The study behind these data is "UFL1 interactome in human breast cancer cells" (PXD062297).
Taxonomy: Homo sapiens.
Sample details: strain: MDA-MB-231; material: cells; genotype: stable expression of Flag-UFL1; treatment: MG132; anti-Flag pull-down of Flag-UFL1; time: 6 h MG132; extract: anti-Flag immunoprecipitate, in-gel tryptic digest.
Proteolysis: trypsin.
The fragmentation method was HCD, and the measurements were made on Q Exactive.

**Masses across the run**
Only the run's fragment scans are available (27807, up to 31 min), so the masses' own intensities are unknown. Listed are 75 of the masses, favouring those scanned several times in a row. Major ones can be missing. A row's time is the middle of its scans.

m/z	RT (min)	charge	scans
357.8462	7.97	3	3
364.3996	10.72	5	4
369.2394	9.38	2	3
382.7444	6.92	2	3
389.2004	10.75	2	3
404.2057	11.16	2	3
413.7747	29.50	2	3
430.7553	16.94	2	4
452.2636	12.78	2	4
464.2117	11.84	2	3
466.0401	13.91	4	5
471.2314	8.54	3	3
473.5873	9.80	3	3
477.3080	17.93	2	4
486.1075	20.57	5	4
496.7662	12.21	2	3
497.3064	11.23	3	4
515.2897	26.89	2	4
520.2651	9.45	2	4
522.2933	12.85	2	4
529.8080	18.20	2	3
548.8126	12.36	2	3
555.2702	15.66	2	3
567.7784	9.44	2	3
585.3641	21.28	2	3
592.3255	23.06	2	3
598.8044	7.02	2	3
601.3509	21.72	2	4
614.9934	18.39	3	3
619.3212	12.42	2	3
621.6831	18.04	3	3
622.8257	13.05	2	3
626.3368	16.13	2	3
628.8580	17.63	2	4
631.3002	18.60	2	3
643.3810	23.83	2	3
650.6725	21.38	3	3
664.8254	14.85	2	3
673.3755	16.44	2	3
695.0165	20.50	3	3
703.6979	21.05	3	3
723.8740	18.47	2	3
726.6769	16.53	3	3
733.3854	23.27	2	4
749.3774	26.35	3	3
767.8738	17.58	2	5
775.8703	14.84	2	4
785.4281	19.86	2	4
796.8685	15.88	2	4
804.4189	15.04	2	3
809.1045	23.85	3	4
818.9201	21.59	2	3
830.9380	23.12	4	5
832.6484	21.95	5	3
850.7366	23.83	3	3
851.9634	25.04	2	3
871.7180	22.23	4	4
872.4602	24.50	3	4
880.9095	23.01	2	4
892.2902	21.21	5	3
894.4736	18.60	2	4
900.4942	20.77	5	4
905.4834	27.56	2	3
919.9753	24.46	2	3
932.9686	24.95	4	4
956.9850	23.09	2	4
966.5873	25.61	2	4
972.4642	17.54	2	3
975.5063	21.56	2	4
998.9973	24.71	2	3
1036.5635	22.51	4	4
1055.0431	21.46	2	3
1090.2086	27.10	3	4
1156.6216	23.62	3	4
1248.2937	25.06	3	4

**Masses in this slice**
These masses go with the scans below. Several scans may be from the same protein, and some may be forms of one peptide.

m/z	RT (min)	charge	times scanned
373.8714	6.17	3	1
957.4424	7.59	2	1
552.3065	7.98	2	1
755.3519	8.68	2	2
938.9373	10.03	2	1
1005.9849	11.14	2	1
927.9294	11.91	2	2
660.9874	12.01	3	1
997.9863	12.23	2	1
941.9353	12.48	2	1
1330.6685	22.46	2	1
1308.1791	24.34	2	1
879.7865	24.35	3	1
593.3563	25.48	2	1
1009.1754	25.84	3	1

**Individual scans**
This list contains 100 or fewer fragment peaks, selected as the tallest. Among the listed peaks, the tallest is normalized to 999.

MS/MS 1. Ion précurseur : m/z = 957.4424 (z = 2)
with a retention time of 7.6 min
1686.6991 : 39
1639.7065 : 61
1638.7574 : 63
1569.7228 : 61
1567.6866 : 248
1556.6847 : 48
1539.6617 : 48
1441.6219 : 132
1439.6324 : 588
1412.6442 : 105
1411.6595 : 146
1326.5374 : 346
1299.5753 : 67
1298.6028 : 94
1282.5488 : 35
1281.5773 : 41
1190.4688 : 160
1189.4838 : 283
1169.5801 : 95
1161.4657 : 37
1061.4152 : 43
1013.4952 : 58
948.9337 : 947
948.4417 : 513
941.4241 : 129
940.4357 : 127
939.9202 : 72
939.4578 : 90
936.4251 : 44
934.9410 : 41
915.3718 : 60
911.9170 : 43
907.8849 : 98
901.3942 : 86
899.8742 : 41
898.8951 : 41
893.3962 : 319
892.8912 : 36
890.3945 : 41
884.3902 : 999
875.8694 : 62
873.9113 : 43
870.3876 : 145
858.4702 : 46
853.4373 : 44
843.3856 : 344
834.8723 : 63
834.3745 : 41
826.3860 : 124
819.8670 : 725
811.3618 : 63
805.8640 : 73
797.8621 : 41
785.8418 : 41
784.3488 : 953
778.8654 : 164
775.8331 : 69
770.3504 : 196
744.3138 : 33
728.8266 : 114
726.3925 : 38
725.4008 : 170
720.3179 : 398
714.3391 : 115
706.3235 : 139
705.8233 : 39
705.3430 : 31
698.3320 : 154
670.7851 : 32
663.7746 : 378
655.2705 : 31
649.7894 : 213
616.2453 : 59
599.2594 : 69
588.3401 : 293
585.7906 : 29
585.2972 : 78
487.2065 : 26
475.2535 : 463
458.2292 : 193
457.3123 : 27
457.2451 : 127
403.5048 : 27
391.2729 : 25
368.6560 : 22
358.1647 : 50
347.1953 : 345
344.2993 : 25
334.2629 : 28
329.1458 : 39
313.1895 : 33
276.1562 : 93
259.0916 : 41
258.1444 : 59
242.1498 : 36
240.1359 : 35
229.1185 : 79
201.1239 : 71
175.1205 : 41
Possible sequences:
1) VEEEEERC(cam)QHLQAEK, probability 0.99
Source protein: Myosin-9 (MYH9, P35579)
Peak annotations: y2 +EK 276.1562; y3 +A 347.1953; y4 +Q 475.2535; y5 +L 588.3401; y6 +H 725.4008; y8 +C(cam)Q 1013.4952; y9 +R 1169.5801; y9++ 585.2972; y11++ +EE 714.3391; y12++ +E 778.8654; y13++ +E 843.3856; b2 +VE 229.1185; b3 +E 358.1647; b4 +E 487.2065; b5 +E 616.2453; b7 +ER 901.3942; b8 +C(cam) 1061.4152; b9 +Q 1189.4838; b10 +H 1326.5374; b10++ 663.7746; b11 +L 1439.6324; b11++ 720.3179; b12 +Q 1567.6866; b12++ 784.3488; b13++ +A 819.8670; b14++ +E 884.3902; y2-H2O 258.1444; y4-H2O 457.2451; y4-NH3 458.2292; y11-H2O++ 705.3430; y11-NH3++ 705.8233; y12-NH3++ 770.3504; y13-H2O++ 834.3745; y13-NH3++ 834.8723; y14-H2O++ 898.8951; b10-NH3++ 655.2705; b12-NH3++ 775.8331; b13-NH3++ 811.3618; b14-NH3++ 875.8694; a2 201.1239; precursor-H2O++ 948.4417; precursor-NH3++ 948.9337; int LQ 242.1498; int EE 259.0916; int LQA 313.1895; int QAE 329.1458

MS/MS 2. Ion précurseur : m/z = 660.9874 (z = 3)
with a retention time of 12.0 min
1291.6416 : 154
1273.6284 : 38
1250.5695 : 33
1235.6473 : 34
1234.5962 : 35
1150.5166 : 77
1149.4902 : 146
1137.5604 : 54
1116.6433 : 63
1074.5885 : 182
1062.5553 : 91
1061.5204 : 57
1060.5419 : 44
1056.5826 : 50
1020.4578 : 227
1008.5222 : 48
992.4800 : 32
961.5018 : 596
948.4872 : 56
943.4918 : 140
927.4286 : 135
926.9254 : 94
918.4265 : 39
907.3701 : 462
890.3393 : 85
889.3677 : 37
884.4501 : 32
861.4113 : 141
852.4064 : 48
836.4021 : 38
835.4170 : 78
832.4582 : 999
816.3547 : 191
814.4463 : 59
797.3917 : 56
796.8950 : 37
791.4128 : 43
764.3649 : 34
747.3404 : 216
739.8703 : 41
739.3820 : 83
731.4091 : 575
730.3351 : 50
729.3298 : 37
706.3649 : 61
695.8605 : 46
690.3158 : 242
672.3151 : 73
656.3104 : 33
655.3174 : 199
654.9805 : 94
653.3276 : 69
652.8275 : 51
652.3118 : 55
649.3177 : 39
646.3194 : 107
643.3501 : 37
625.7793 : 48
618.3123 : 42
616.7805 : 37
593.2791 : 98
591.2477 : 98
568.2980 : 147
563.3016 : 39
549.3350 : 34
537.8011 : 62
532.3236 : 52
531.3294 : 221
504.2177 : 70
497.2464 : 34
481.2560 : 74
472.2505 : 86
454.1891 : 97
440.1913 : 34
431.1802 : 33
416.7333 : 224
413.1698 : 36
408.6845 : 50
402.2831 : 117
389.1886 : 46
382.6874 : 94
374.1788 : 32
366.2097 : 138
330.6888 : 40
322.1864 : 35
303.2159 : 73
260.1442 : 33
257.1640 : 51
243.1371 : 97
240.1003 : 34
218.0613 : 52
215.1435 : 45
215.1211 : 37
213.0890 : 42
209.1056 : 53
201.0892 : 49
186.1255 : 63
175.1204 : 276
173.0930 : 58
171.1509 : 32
Possible sequences:
1) KMEDSVGC(cam)LETAEEVKR, probability 0.99
Source protein: Myosin-9 (MYH9, P35579)
Peak annotations: y1 +R 175.1204; y2 +K 303.2159; y3 +V 402.2831; y4 +E 531.3294; y5++ +E 330.6888; y6 +A 731.4091; y6++ 366.2097; y7 +T 832.4582; y7++ 416.7333; y8 +E 961.5018; y8++ 481.2560; y9 +L 1074.5885; y9++ 537.8011; y11 +GC(cam) 1291.6416; y11++ 646.3194; y12++ +V 695.8605; y13++ +S 739.3820; y14++ +D 796.8950; y15++ +E 861.4113; y16++ +M 926.9254; b2 +KM 260.1442; b3 +E 389.1886; b4 +D 504.2177; b5 +S 591.2477; b6 +V 690.3158; b7 +G 747.3404; b7++ 374.1788; b8 +C(cam) 907.3701; b8++ 454.1891; b9 +L 1020.4578; b10 +E 1149.4902; b11++ +T 625.7793; y4-H2O++ 257.1640; y5-NH3 643.3501; y7-H2O 814.4463; y8-H2O 943.4918; y8-H2O++ 472.2505; y9-H2O 1056.5826; y11-H2O 1273.6284; y15-H2O++ 852.4064; y16-NH3++ 918.4265; b6-H2O 672.3151; b7-H2O 729.3298; b8-H2O 889.3677; b8-NH3 890.3393; b11-H2O++ 616.7805; precursor-H2O+++ 654.9805; precursor-NH3+++ 655.3174; int TA 173.0930; int AE 201.0892; int GC(cam) 218.0613; int LE 243.1371; int EDSV 431.1802; y14++ isotope 797.3917; y16++ isotope 927.4286

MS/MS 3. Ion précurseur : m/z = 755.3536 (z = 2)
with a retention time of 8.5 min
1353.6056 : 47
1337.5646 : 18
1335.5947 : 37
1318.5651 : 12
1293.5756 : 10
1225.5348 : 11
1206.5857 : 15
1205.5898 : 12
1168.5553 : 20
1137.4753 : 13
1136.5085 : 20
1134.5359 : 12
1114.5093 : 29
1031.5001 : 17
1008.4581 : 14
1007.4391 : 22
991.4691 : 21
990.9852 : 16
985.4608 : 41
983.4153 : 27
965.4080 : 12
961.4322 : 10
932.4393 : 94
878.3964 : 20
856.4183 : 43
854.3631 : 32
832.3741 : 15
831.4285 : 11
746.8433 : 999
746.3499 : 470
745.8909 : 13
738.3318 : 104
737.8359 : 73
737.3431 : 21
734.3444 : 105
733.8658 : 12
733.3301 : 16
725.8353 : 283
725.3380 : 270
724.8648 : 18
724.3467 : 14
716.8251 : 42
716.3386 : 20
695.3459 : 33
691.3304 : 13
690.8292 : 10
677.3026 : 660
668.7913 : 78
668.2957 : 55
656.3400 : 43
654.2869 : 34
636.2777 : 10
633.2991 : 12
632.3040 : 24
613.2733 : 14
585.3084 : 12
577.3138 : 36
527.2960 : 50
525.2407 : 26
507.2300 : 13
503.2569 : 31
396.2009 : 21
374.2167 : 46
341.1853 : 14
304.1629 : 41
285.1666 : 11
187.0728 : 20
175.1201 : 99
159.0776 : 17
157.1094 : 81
Possible sequences:
1) RQLEEAEEEAQR and a sodium ion in place of a proton (+21.982 Da), position not fixed by the fragments, probability 0.90
Source protein: Myosin-9 (MYH9, P35579)
Peak annotations: y1 +R 175.1201; y3 +AQ 374.2167; y4 +E(na) 525.2407; y5 +E 654.2869; y7 +AE 854.3631; y8 +E 983.4153; y10 +LE 1225.5348; y10++ 613.2733; y11 +Q 1353.6056; y11++ 677.3026; b2 +RQ 285.1666; b4 +LE 527.2960; b5 +E 656.3400; b7 +AE 856.4183; b8 +E 985.4608; b11 +E(na)AQ 1335.5947; b11++ 668.2957; y1-H2O 157.1094; y4-H2O 507.2300; y5-H2O 636.2777; y8-H2O 965.4080; y11-NH3++ 668.7913; b11-NH3 1318.5651; precursor-H2O++ 746.3499; precursor-NH3++ 746.8433

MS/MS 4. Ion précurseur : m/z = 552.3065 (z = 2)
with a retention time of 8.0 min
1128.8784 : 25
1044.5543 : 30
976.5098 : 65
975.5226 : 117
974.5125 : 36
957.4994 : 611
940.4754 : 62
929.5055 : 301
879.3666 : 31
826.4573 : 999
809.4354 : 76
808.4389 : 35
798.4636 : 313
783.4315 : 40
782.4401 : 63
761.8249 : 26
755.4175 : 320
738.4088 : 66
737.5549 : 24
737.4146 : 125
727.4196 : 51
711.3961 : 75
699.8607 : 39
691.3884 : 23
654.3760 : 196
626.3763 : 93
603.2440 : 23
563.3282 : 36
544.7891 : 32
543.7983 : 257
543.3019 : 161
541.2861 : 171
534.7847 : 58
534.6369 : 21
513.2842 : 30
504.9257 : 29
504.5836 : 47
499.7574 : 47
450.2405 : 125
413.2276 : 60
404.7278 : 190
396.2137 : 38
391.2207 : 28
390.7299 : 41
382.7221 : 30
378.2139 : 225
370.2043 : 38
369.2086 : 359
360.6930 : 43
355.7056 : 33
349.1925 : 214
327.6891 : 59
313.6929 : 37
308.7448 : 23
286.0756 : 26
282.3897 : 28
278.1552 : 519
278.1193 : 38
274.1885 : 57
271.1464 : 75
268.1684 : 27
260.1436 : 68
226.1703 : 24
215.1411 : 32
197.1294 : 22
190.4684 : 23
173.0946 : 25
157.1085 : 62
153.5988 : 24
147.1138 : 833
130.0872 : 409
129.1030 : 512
Possible sequences:
1) RQQQLTAMK, probability 0.99
Source protein: Myosin-9 (MYH9, P35579) (or a close relative)
Peak annotations: y1 +K 147.1138; y2 +M 278.1552; y3 +A 349.1925; y4 +T 450.2405; y5 +L 563.3282; y6 +Q 691.3884; b3 +RQQ 413.2276; b4 +Q 541.2861; b4++ 271.1464; b5 +L 654.3760; b5++ 327.6891; b6 +T 755.4175; b6++ 378.2139; b7 +A 826.4573; b8 +M 957.4994; y1-H2O 129.1030; y1-NH3 130.0872; y2-H2O 260.1436; b6-H2O 737.4146; b6-H2O++ 369.2086; b7-NH3 809.4354; b7-H2O++ 404.7278; b8-NH3 940.4754; a5 626.3763; a7 798.4636; a8 929.5055; precursor-H2O++ 543.3019; precursor-NH3++ 543.7983; int TA 173.0946; int LT-H2O 197.1294; int LT 215.1411

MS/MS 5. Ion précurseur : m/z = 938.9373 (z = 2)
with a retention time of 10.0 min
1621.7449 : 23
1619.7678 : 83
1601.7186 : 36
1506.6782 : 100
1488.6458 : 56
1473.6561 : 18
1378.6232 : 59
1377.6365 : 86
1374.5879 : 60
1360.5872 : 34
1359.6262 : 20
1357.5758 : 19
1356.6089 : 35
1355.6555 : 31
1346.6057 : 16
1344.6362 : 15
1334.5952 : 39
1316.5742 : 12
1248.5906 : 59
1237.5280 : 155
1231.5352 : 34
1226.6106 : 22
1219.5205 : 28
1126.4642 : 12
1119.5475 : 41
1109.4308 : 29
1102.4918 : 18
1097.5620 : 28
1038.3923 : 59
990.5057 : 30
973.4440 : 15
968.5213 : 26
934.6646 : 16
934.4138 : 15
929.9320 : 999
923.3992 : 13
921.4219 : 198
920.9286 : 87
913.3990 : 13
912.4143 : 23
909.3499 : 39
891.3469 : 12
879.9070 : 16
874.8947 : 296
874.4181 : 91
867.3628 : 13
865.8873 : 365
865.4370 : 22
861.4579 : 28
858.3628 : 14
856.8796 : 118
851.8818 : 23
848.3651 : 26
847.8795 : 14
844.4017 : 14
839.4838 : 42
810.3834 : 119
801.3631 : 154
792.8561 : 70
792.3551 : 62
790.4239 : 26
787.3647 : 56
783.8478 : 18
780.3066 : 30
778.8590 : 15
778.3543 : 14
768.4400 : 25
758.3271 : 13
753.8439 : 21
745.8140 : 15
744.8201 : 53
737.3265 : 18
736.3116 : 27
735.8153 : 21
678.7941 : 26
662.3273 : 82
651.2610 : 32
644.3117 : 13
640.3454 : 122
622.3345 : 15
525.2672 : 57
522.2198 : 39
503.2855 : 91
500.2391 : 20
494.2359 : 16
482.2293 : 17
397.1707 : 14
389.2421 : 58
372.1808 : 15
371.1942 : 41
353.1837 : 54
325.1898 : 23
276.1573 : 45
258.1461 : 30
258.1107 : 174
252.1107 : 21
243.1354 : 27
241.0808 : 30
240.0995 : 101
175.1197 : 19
Possible sequences:
1) EQLEEEEEAKHNLEK, carrying a sodium ion in place of a proton (+21.982 Da) at an undetermined site, probability 0.90
Source protein: Myosin-9 (MYH9, P35579)
Peak annotations: y2 +EK 276.1573; y3 +L 389.2421; y4 +N 503.2855; y5 +H 640.3454; y6 +K 768.4400; y7 +A 839.4838; y8 +E 968.5213; y9 +E 1097.5620; y10 +E(na) 1248.5906; y11 +E 1377.6365; y12 +E 1506.6782; y12++ 753.8439; y13 +L 1619.7678; y13++ 810.3834; y14++ +Q 874.4181; b2 +EQ 258.1107; b3 +L 371.1942; b4 +E 500.2391; b6 +EE(na) 780.3066; b7 +E 909.3499; b8 +E 1038.3923; b9 +A 1109.4308; b10 +K 1237.5280; b11 +H 1374.5879; b12++ +N 744.8201; b13 +L 1601.7186; b13++ 801.3631; b14++ +E 865.8873; y2-H2O 258.1461; y5-H2O 622.3345; y11-H2O 1359.6262; b2-H2O 240.0995; b2-NH3 241.0808; b3-H2O 353.1837; b4-H2O 482.2293; b7-H2O 891.3469; b10-H2O 1219.5205; b11-H2O++ 678.7941; b12-H2O++ 735.8153; b12-NH3++ 736.3116; b13-H2O++ 792.3551; b13-NH3++ 792.8561; b14-H2O++ 856.8796; precursor-H2O++ 929.9320; int LE 243.1354; int HN 252.1107; int LEE 372.1808; int HNLE 494.2359

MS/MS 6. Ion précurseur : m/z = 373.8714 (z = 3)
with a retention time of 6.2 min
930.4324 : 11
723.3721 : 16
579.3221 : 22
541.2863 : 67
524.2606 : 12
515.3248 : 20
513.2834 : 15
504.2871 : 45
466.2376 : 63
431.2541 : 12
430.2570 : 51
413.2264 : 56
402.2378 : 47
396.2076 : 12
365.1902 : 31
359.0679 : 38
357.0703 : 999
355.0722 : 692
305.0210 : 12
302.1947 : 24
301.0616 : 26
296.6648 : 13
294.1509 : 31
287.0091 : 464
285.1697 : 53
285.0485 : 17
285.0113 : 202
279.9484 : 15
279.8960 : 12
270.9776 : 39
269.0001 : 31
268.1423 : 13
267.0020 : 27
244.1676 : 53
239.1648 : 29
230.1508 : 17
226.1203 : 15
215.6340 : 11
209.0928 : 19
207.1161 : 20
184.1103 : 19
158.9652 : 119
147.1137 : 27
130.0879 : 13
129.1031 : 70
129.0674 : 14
Against scan 4, this peptide measures about 15.99 Da heavier. The peaks in common include that scan's b3, b4 and y1. Moved by the same mass: that scan's y2 to 294.1509, y3 to 365.1902, y4 to 466.2376, y5 to 579.3221.
Possible sequences:
1) RQQQLTAM(ox)K, probability 0.90
Source protein: Myosin-9 (MYH9, P35579) (or a close relative)
Peak annotations: y1 +K 147.1137; y2 +M(ox) 294.1509; y3 +A 365.1902; y4 +T 466.2376; y5 +L 579.3221; b2 +RQ 285.1697; b3 +Q 413.2264; b3++ 207.1161; b4 +Q 541.2863; y1-H2O 129.1031; y1-NH3 130.0879; y2-CH4SO 230.1508; y4-CH4SO 402.2378; y5-CH4SO 515.3248; b2-NH3 268.1423; b3-NH3 396.2076; b4-NH3 524.2606

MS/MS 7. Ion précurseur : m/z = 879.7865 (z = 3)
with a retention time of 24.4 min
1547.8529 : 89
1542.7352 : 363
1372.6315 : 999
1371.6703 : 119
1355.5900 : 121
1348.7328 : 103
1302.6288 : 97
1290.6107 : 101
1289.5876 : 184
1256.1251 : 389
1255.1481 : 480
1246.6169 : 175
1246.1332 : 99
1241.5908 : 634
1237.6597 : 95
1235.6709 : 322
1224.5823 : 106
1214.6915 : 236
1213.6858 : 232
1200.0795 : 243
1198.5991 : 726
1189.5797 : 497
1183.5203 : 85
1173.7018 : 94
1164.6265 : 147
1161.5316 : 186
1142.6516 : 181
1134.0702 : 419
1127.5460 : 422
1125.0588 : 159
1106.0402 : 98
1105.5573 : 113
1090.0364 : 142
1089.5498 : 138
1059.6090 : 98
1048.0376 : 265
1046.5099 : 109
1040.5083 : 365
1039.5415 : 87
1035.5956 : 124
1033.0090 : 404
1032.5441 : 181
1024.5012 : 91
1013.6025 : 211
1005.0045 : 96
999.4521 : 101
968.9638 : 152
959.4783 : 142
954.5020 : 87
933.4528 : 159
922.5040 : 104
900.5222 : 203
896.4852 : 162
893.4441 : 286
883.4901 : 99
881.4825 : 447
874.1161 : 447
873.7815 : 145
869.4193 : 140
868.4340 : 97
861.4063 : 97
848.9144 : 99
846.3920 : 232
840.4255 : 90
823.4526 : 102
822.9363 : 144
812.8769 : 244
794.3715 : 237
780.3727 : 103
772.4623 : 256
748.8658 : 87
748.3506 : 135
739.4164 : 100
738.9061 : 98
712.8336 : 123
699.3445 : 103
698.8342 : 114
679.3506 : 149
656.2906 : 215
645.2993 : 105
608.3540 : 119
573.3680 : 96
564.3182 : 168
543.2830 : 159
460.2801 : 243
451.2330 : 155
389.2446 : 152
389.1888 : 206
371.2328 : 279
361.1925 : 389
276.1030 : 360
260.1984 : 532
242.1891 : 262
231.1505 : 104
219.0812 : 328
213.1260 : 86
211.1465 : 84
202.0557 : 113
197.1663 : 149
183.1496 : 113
Possible sequences: none found

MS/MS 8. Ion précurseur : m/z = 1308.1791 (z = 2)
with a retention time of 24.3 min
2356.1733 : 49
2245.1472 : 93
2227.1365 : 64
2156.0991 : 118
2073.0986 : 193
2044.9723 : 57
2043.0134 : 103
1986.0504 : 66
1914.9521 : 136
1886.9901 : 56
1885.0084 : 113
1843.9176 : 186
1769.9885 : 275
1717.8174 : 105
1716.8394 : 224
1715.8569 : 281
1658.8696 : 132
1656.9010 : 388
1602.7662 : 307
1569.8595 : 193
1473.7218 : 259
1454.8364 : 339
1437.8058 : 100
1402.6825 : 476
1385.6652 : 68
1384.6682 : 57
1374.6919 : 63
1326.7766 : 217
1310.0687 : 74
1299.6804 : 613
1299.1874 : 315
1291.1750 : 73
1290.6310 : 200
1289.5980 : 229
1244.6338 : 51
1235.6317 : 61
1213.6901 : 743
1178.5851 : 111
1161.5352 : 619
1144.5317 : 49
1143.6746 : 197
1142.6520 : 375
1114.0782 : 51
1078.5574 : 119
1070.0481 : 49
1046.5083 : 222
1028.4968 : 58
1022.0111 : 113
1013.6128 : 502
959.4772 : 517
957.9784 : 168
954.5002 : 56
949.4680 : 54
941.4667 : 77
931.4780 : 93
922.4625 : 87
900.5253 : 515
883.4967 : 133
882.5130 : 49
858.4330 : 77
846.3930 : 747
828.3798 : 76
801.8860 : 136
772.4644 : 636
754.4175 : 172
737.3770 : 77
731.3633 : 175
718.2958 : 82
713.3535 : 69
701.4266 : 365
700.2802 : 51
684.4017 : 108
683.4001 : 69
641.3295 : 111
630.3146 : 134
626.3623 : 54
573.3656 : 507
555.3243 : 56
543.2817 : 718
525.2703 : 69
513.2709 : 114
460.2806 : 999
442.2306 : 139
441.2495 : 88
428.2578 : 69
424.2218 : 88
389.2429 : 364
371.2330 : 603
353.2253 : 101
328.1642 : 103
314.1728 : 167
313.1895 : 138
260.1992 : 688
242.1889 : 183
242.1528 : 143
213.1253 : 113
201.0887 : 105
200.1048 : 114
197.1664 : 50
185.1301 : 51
Possible sequences:
1) KLEGDSTDLSDQIAELQAQIAELK, probability 0.99
Source protein: Myosin-9 (MYH9, P35579)
Peak annotations: y2 +LK 260.1992; y3 +E 389.2429; y4 +A 460.2806; y5 +I 573.3656; y6 +Q 701.4266; y7 +A 772.4644; y8 +Q 900.5253; y9 +L 1013.6128; y10 +E 1142.6520; y11 +A 1213.6901; y12 +I 1326.7766; y13 +Q 1454.8364; y14 +D 1569.8595; y15 +S 1656.9010; y16 +L 1769.9885; y17 +D 1885.0084; y18 +T 1986.0504; y19 +S 2073.0986; y21 +GD 2245.1472; b2 +KL 242.1889; b3 +E 371.2330; b4 +G 428.2578; b5 +D 543.2817; b6 +S 630.3146; b7 +T 731.3633; b8 +D 846.3930; b9 +L 959.4772; b10 +S 1046.5083; b11 +D 1161.5352; b12 +Q 1289.5980; b13 +I 1402.6825; b14 +A 1473.7218; b15 +E 1602.7662; b15++ 801.8860; b16 +L 1715.8569; b16++ 858.4330; b17 +Q 1843.9176; b17++ 922.4625; b18 +A 1914.9521; b18++ 957.9784; b19 +Q 2043.0134; b19++ 1022.0111; b20 +I 2156.0991; b20++ 1078.5574; b21 +A 2227.1365; b21++ 1114.0782; b22 +E 2356.1733; b22++ 1178.5851; y6-NH3 684.4017; y8-H2O 882.5130; y8-NH3 883.4967; y13-NH3 1437.8058; y23-NH3++ 1235.6317; b3-H2O 353.2253; b5-H2O 525.2703; b7-H2O 713.3535; b8-H2O 828.3798; b9-H2O 941.4667; b10-H2O 1028.4968; b13-H2O 1384.6682; b13-NH3 1385.6652; b18-NH3++ 949.4680; b20-NH3++ 1070.0481; a9 931.4780; a13 1374.6919; precursor-H2O++ 1299.1874; precursor-NH3++ 1299.6804; int IA 185.1301; int QA 200.1048; int AE 201.0887; int QI 242.1528; int QIA 313.1895; int IAE 314.1728; int QAQ 328.1642; int LQAQ 441.2495

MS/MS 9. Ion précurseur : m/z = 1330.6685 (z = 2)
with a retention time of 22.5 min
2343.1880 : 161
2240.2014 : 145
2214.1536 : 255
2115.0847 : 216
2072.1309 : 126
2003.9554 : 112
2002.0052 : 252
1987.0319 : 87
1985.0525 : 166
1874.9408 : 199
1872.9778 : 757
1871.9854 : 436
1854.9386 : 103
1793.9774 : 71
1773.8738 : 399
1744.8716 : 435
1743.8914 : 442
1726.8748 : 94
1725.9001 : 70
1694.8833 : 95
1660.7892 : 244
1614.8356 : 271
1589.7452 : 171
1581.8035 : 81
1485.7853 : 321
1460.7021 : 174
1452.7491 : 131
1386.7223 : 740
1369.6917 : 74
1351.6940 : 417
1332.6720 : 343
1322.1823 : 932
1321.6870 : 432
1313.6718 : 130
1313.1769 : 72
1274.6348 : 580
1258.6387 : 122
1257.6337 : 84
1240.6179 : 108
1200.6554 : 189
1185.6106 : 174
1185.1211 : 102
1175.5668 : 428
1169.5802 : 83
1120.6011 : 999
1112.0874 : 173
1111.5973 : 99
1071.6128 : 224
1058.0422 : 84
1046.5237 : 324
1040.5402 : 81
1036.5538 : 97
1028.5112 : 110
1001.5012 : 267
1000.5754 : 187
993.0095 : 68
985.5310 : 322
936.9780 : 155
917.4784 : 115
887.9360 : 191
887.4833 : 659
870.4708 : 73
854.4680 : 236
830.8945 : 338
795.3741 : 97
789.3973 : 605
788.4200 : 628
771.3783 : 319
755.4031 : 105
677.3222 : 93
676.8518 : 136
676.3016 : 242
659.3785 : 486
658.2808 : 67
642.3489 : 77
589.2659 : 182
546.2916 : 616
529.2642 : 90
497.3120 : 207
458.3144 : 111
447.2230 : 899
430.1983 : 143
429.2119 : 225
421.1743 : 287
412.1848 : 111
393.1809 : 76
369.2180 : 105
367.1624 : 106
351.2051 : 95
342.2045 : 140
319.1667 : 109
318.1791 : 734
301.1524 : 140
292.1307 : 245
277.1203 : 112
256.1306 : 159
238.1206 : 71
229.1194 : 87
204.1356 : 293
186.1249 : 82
Possible sequences:
1) SGFEPASLKEEVGEEAIVELVENGK, probability 0.90
Source protein: Myosin-9 (MYH9, P35579)
Peak annotations: y2 +GK 204.1356; y3 +N 318.1791; y4 +E 447.2230; y5 +V 546.2916; y6 +L 659.3785; y7 +E 788.4200; y8 +V 887.4833; y9 +I 1000.5754; y10 +A 1071.6128; y11 +E 1200.6554; y13 +GE 1386.7223; y14 +V 1485.7853; y15 +E 1614.8356; y16 +E 1743.8914; y17 +K 1871.9854; y18 +L 1985.0525; y19 +S 2072.1309; y19++ 1036.5538; y21 +PA 2240.2014; y21++ 1120.6011; y22++ +E 1185.1211; y23++ +F 1258.6387; b3 +SGF 292.1307; b4 +E 421.1743; b6 +PA 589.2659; b7 +S 676.3016; b8 +L 789.3973; b9 +K 917.4784; b10 +E 1046.5237; b11 +E 1175.5668; b12 +V 1274.6348; b14 +GE 1460.7021; b15 +E 1589.7452; b15++ 795.3741; b16 +A 1660.7892; b16++ 830.8945; b17 +I 1773.8738; b18++ +V 936.9780; b19 +E 2002.0052; b19++ 1001.5012; b20 +L 2115.0847; b20++ 1058.0422; b21 +V 2214.1536; b22 +E 2343.1880; b24++ +NG 1257.6337; y2-H2O 186.1249; y3-NH3 301.1524; y4-H2O 429.2119; y4-NH3 430.1983; y5-NH3 529.2642; y6-NH3 642.3489; y8-NH3 870.4708; y13-NH3 1369.6917; y16-H2O 1725.9001; y16-NH3 1726.8748; y21-H2O++ 1111.5973; y21-NH3++ 1112.0874; b7-H2O 658.2808; b8-H2O 771.3783; b10-H2O 1028.5112; b13-H2O 1313.6718; b18-H2O 1854.9386; a4 393.1809; precursor-H2O++ 1321.6870; precursor-NH3++ 1322.1823; int EV 229.1194; int PAS-H2O 238.1206; int PAS 256.1306; int FE 277.1203; int IVE 342.2045; int PASL 369.2180; int PASLK 497.3120; y17 isotope 1872.9778

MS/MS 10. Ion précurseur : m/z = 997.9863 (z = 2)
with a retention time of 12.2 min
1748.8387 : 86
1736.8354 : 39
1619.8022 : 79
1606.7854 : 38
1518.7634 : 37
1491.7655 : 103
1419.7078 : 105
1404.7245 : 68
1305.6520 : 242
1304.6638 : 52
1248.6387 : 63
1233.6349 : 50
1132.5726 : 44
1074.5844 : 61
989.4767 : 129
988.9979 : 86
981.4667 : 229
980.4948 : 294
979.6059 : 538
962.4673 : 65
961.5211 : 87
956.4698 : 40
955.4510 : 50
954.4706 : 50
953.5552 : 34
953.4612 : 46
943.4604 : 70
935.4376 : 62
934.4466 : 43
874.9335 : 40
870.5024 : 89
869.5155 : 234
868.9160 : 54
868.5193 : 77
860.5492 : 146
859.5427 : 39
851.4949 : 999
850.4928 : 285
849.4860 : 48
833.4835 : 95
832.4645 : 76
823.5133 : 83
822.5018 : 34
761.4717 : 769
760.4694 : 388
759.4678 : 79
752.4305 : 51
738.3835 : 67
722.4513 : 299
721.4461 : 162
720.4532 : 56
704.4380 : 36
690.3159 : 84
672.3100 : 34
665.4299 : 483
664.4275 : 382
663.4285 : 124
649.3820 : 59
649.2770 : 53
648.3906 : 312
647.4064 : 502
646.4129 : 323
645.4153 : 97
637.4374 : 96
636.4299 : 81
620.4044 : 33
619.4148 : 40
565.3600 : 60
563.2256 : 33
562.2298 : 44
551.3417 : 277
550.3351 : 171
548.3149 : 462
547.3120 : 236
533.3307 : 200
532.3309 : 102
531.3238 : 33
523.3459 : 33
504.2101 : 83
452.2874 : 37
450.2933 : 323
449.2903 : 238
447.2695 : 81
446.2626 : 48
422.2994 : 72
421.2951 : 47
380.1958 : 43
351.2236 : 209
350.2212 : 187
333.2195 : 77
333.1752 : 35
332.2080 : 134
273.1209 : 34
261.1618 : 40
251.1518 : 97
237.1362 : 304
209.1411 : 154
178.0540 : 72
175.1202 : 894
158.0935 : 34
Possible sequences:
1) KMEDSVGC(pam)LETAEEVKR, probability 0.40
Source protein: Myosin-9 (MYH9, P35579), if the peptide is right
Peak annotations: y1 +R 175.1202; y4 +EVK 531.3238; y7 +TAE 832.4645; y9 +LE 1074.5844; y10 +C(pam) 1248.6387; y11 +G 1305.6520; y12 +V 1404.7245; y13 +S 1491.7655; y14 +D 1606.7854; b4 504.2101; b6 +SV 690.3159; y1-NH3 158.0935; b6-H2O 672.3100; precursor-H2O++ 988.9979; precursor-NH3++ 989.4767

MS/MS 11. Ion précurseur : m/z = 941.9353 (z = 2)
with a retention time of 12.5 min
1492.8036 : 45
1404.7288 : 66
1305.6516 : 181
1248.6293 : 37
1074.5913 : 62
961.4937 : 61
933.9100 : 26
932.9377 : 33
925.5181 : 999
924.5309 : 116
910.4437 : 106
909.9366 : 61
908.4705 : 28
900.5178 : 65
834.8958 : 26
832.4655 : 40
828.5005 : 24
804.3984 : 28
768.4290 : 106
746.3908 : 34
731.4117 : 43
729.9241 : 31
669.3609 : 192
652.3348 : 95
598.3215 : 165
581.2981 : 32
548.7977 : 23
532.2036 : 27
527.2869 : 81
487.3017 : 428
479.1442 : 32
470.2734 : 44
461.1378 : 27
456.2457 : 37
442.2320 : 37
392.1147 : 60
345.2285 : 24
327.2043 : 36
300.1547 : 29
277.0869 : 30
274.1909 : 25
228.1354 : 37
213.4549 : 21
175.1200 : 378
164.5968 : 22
Against scan 2, this peptide measures about 98.08 Da lighter. The peaks in common include scan 2's y1, y6, y7, y8 and y9.
Possible sequences:
1) M(ox)EDSVGC(pam)LETAEEVKR, probability 0.90
Source protein: Myosin-9 (MYH9, P35579)
Peak annotations: y1 +R 175.1200; y6 731.4117; y7 +T 832.4655; y8 +E 961.4937; y9 +L 1074.5913; y10 +C(pam) 1248.6293; y11 +G 1305.6516; y12 +V 1404.7288; y13++ +S 746.3908; b2 +M(ox)E 277.0869; b3 +D 392.1147; b4 +S 479.1442; b4-H2O 461.1378; precursor-CH4SO++ 909.9366; precursor-H2O++ 932.9377; precursor-CH4SO++ isotope 910.4437

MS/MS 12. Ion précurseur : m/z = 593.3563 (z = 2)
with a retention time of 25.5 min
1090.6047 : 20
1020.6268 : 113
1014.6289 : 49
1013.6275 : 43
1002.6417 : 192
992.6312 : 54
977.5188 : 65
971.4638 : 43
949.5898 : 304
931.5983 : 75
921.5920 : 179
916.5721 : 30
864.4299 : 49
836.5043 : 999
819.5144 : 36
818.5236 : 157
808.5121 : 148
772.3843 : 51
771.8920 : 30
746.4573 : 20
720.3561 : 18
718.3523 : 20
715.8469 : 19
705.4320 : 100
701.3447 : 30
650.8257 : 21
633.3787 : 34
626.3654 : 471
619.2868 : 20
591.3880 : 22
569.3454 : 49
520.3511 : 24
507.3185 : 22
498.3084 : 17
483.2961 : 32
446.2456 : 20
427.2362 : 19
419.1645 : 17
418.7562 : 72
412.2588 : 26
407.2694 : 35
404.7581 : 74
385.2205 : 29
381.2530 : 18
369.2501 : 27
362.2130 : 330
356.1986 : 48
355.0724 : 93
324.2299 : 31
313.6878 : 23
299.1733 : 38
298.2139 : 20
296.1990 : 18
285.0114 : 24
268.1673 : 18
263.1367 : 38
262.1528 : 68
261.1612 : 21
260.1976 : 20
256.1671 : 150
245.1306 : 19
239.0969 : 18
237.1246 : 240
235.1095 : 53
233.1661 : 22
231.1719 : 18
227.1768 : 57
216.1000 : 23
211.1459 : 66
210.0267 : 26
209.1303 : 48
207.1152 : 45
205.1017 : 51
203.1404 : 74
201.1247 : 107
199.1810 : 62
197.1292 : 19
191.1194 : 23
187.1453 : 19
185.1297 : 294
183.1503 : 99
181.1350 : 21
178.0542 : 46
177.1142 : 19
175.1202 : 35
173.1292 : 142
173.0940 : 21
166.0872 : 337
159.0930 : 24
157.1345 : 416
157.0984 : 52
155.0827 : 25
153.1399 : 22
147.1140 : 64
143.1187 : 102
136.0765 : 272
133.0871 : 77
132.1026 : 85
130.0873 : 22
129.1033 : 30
Possible sequences:
1) RLDLAGPLLAF, probability 0.99
Source protein: DNA-directed RNA polymerase II subunit RPB2 (POLR2B, P30876)
Peak annotations: y1 +F 166.0872; y2 +A 237.1246; b3 +RLD 385.2205; b4 +L 498.3084; b5 +A 569.3454; b6 +G 626.3654; b6++ 313.6878; b7++ +P 362.2130; b8 +L 836.5043; b8++ 418.7562; b9 +L 949.5898; b10 +A 1020.6268; a8 808.5121; a9 921.5920; a10 992.6312; int GPL 268.1673; int LLA 298.2139; int PLL 324.2299; int GPLL 381.2530

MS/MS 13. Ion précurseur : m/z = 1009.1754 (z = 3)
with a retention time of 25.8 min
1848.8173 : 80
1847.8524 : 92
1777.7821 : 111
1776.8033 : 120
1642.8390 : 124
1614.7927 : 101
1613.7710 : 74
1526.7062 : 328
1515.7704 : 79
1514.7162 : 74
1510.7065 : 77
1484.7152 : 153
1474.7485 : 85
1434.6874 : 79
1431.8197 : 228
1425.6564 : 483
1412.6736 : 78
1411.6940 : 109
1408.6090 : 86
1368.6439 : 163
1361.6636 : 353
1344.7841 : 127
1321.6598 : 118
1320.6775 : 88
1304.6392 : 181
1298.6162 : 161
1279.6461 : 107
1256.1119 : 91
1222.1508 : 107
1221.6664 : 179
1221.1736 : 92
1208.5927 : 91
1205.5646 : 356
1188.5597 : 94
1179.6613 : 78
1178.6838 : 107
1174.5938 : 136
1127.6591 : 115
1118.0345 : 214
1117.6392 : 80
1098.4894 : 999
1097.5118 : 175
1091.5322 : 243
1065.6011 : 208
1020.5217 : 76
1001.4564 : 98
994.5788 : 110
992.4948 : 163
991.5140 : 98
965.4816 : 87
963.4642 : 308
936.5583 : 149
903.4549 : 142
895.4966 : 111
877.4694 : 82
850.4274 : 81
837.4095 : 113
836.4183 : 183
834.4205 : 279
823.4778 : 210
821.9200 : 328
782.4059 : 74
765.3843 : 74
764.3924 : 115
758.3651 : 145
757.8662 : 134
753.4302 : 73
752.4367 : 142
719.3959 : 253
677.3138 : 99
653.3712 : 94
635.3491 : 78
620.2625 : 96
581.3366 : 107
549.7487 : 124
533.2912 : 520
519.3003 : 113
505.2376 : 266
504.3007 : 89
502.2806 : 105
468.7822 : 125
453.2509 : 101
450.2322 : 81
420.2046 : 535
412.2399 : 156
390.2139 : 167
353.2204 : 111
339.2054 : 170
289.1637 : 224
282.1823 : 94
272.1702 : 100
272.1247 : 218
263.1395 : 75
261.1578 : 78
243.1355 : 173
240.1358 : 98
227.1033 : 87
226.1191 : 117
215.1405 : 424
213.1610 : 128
Possible sequences:
1) ELPAGINSIVAIASYTGYNQEDSVIMNR, probability 0.99
Source protein: DNA-directed RNA polymerase II subunit RPB2 (POLR2B, P30876)
Peak annotations: y2 +NR 289.1637; y3 +M 420.2046; y4 +I 533.2912; y6 +SV 719.3959; y7 +D 834.4205; y8 +E 963.4642; y9 +Q 1091.5322; y10 +N 1205.5646; y11 +Y 1368.6439; y12 +G 1425.6564; y13 +T 1526.7062; y15 +SY 1776.8033; y16 +A 1847.8524; y23++ 1279.6461; b2 +EL 243.1355; b6 581.3366; b8 +NS 782.4059; b9 +I 895.4966; b10 +V 994.5788; b11 +A 1065.6011; b12 +I 1178.6838; y10-NH3 1188.5597; y12-NH3 1408.6090; b5-H2O 450.2322; b8-H2O 764.3924; b8-NH3 765.3843; b9-H2O 877.4694; a2 215.1405; int PAG 226.1191; int LPA 282.1823; int LPAG 339.2054; int PAGIN 453.2509

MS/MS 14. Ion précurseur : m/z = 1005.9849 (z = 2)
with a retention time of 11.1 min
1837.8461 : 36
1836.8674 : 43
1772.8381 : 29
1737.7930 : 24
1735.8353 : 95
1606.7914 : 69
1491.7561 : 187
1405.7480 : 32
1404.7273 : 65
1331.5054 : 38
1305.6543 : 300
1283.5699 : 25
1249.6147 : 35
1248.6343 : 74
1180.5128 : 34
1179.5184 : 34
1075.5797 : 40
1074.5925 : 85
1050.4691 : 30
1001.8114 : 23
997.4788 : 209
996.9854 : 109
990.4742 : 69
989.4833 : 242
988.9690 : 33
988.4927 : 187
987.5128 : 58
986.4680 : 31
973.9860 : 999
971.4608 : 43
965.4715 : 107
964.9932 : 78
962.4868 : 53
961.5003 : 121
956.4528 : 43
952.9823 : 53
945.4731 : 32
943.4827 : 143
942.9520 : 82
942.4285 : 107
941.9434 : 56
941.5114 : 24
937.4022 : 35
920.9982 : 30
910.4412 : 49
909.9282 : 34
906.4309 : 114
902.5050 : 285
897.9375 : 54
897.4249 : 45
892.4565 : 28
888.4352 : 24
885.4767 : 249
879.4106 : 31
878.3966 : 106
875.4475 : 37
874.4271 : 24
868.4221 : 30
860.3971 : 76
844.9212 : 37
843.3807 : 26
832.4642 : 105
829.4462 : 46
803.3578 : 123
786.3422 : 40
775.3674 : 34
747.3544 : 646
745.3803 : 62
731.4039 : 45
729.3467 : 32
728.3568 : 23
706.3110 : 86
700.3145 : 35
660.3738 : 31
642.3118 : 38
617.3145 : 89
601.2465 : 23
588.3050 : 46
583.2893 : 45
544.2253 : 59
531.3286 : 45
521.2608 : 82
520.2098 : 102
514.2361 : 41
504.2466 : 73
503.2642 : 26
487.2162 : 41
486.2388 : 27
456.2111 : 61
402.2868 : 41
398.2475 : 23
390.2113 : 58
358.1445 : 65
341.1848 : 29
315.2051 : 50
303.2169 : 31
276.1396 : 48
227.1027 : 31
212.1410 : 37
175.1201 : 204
Compared with scan 11, this peptide measures about 128.10 Da heavier. Recurring here: scan 11's y1, y6, y7, y8, y9, y10, y11 and y12. Shifted by that mass: scan 11's b3 to 520.2098 (b4 here).
Possible sequences:
1) KM(ox)EDSVGC(pam)LETAEEVKR, probability 0.90
Source protein: Myosin-9 (MYH9, P35579)
Peak annotations: y1 +R 175.1201; y2 +K 303.2169; y3 +V 402.2868; y4 +E 531.3286; y5 +E 660.3738; y6 +A 731.4039; y7 +T 832.4642; y8 +E 961.5003; y9 +L 1074.5925; y10 +C(pam) 1248.6343; y11 +G 1305.6543; y12 +V 1404.7273; y13 +S 1491.7561; y14 +D 1606.7914; y15 +E 1735.8353; y15++ 868.4221; y16++ +M(ox) 941.9434; b2 +KM(ox) 276.1396; b4 +ED 520.2098; b6 +SV 706.3110; b9 +GC(pam)L 1050.4691; b10 +E 1179.5184; b16 1836.8674; y8-H2O 943.4827; b2-CH4SO 212.1410; b3-CH4SO 341.1848; b4-CH4SO 456.2111; b6-CH4SO 642.3118; b9-CH4SO 986.4680; b16-H2O++ 909.9282; precursor-CH4SO++ 973.9860; precursor-H2O++ 996.9854; precursor-NH3++ 997.4788; b10 isotope 1180.5128

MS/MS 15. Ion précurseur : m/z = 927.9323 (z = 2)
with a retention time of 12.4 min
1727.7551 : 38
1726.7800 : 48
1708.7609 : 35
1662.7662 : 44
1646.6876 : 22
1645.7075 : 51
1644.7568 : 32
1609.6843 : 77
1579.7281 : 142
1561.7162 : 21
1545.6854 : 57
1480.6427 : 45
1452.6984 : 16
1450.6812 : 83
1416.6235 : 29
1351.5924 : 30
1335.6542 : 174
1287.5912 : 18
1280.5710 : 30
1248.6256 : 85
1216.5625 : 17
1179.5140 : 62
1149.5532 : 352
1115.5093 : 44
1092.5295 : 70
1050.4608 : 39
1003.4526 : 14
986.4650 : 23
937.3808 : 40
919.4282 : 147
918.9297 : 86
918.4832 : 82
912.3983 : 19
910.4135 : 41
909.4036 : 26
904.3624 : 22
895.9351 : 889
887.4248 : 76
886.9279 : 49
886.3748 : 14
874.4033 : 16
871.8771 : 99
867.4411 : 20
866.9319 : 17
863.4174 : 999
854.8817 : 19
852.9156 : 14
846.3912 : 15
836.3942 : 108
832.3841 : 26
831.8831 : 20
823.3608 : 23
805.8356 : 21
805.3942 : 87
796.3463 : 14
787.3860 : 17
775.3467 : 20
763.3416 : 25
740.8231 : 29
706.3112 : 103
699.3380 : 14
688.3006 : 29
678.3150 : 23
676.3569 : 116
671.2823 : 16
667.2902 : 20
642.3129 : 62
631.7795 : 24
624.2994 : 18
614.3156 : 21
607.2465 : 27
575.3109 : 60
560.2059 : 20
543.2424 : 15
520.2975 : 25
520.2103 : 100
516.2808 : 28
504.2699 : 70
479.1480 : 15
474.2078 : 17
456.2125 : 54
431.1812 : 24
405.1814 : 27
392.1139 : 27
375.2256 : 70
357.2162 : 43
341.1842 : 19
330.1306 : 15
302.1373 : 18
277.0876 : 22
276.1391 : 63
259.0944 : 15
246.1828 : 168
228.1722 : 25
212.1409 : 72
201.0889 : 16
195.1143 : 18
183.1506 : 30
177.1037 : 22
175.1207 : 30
Compared with scan 14, the neutral mass is about 156.11 Da lighter. Shared peaks include that scan's b2, b4, b6, b9 and b10. Shifted by that mass: that scan's y3 to 246.1828 (y2 here), y4 to 375.2256 (y3 here), y5 to 504.2699 (y4 here), y6 to 575.3109 (y5 here), y7 to 676.3569 (y6 here).
Possible sequences:
1) KM(ox)EDSVGC(pam)LETAEEVK, probability 0.90
Source protein: Myosin-9 (MYH9, P35579)
Peak annotations: y2 +VK 246.1828; y3 +E 375.2256; y4 +E 504.2699; y5 +A 575.3109; y6 +T 676.3569; y7 +E 805.3942; y8 +L 918.4832; y9 +C(pam) 1092.5295; y10 +G 1149.5532; y11 +V 1248.6256; y12 +S 1335.6542; y13 +D 1450.6812; y14 +E 1579.7281; y15 +M(ox) 1726.7800; b2 +KM(ox) 276.1391; b3 +E 405.1814; b4 +D 520.2103; b5 +S 607.2465; b6 +V 706.3112; b7 +G 763.3416; b8 +C(pam) 937.3808; b9 +L 1050.4608; b10 +E 1179.5140; b11 +T 1280.5710; b12 +A 1351.5924; b13 +E 1480.6427; b13++ 740.8231; b14 +E 1609.6843; b15 +V 1708.7609; b15++ 854.8817; y2-H2O 228.1722; y3-H2O 357.2162; y7-H2O 787.3860; y14-H2O 1561.7162; y15-CH4SO 1662.7662; b2-CH4SO 212.1409; b3-CH4SO 341.1842; b4-CH4SO 456.2125; b5-CH4SO 543.2424; b6-CH4SO 642.3129; b6-H2O 688.3006; b7-CH4SO 699.3380; b9-CH4SO 986.4650; b10-CH4SO 1115.5093; b11-CH4SO 1216.5625; b11-H2O++ 631.7795; b12-CH4SO 1287.5912; b12-H2O++ 667.2902; b14-CH4SO 1545.6854; b14-H2O++ 796.3463; b15-CH4SO 1644.7568; a6 678.3150; precursor-CH4SO++ 895.9351; precursor-H2O++ 918.9297; precursor-NH3++ 919.4282; int AE 201.0889; int EE 259.0944; int M(ox)E 277.0876; int DSV 302.1373; int AEE 330.1306; int M(ox)ED 392.1139; int EDSV 431.1812; int GC(pam)LE 474.2078; int M(ox)EDS 479.1480

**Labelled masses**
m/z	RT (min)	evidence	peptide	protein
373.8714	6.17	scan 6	RQQQLTAM(ox)K	MYH9 (or a close relative)
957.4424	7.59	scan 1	VEEEEERC(cam)QHLQAEK	MYH9
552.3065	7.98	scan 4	RQQQLTAMK	MYH9 (or a close relative)
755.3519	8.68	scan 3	RQLEEAEEEAQR + a sodium ion in place of a proton (+21.982 Da) (site open)	MYH9
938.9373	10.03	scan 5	EQLEEEEEAKHNLEK and a sodium ion in place of a proton (+21.982 Da), position not fixed by the fragments	MYH9
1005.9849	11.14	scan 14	KM(ox)EDSVGC(pam)LETAEEVKR	MYH9
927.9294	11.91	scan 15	KM(ox)EDSVGC(pam)LETAEEVK	MYH9
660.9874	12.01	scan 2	KMEDSVGC(cam)LETAEEVKR	MYH9
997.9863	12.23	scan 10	KMEDSVGC(pam)LETAEEVKR (only a guess)	MYH9, if the peptide is right
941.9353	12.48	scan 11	M(ox)EDSVGC(pam)LETAEEVKR	MYH9
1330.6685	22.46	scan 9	SGFEPASLKEEVGEEAIVELVENGK	MYH9
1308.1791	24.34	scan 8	KLEGDSTDLSDQIAELQAQIAELK	MYH9
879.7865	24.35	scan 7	no label	-
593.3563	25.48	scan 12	RLDLAGPLLAF	POLR2B
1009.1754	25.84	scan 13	ELPAGINSIVAIASYTGYNQEDSVIMNR	POLR2B

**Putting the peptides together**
- Scans 1, 2, 3, 4, 5, 6, 8, 9, 11, 14 and 15: 9 peptides of Myosin-9 (MYH9, P35579). These scans cover residues 39-63, 802-810, 924-938, 1052-1075, 1343-1357, 1372-1388 and 1877-1888 of its 1960 residues. 1 of the peptides could also come from a close relative. Scan 10 may belong here too.
- Scans 12 and 13: 2 peptides of DNA-directed RNA polymerase II subunit RPB2 (POLR2B, P30876). These scans cover residues 392-402 and 771-798 of its 1174 residues.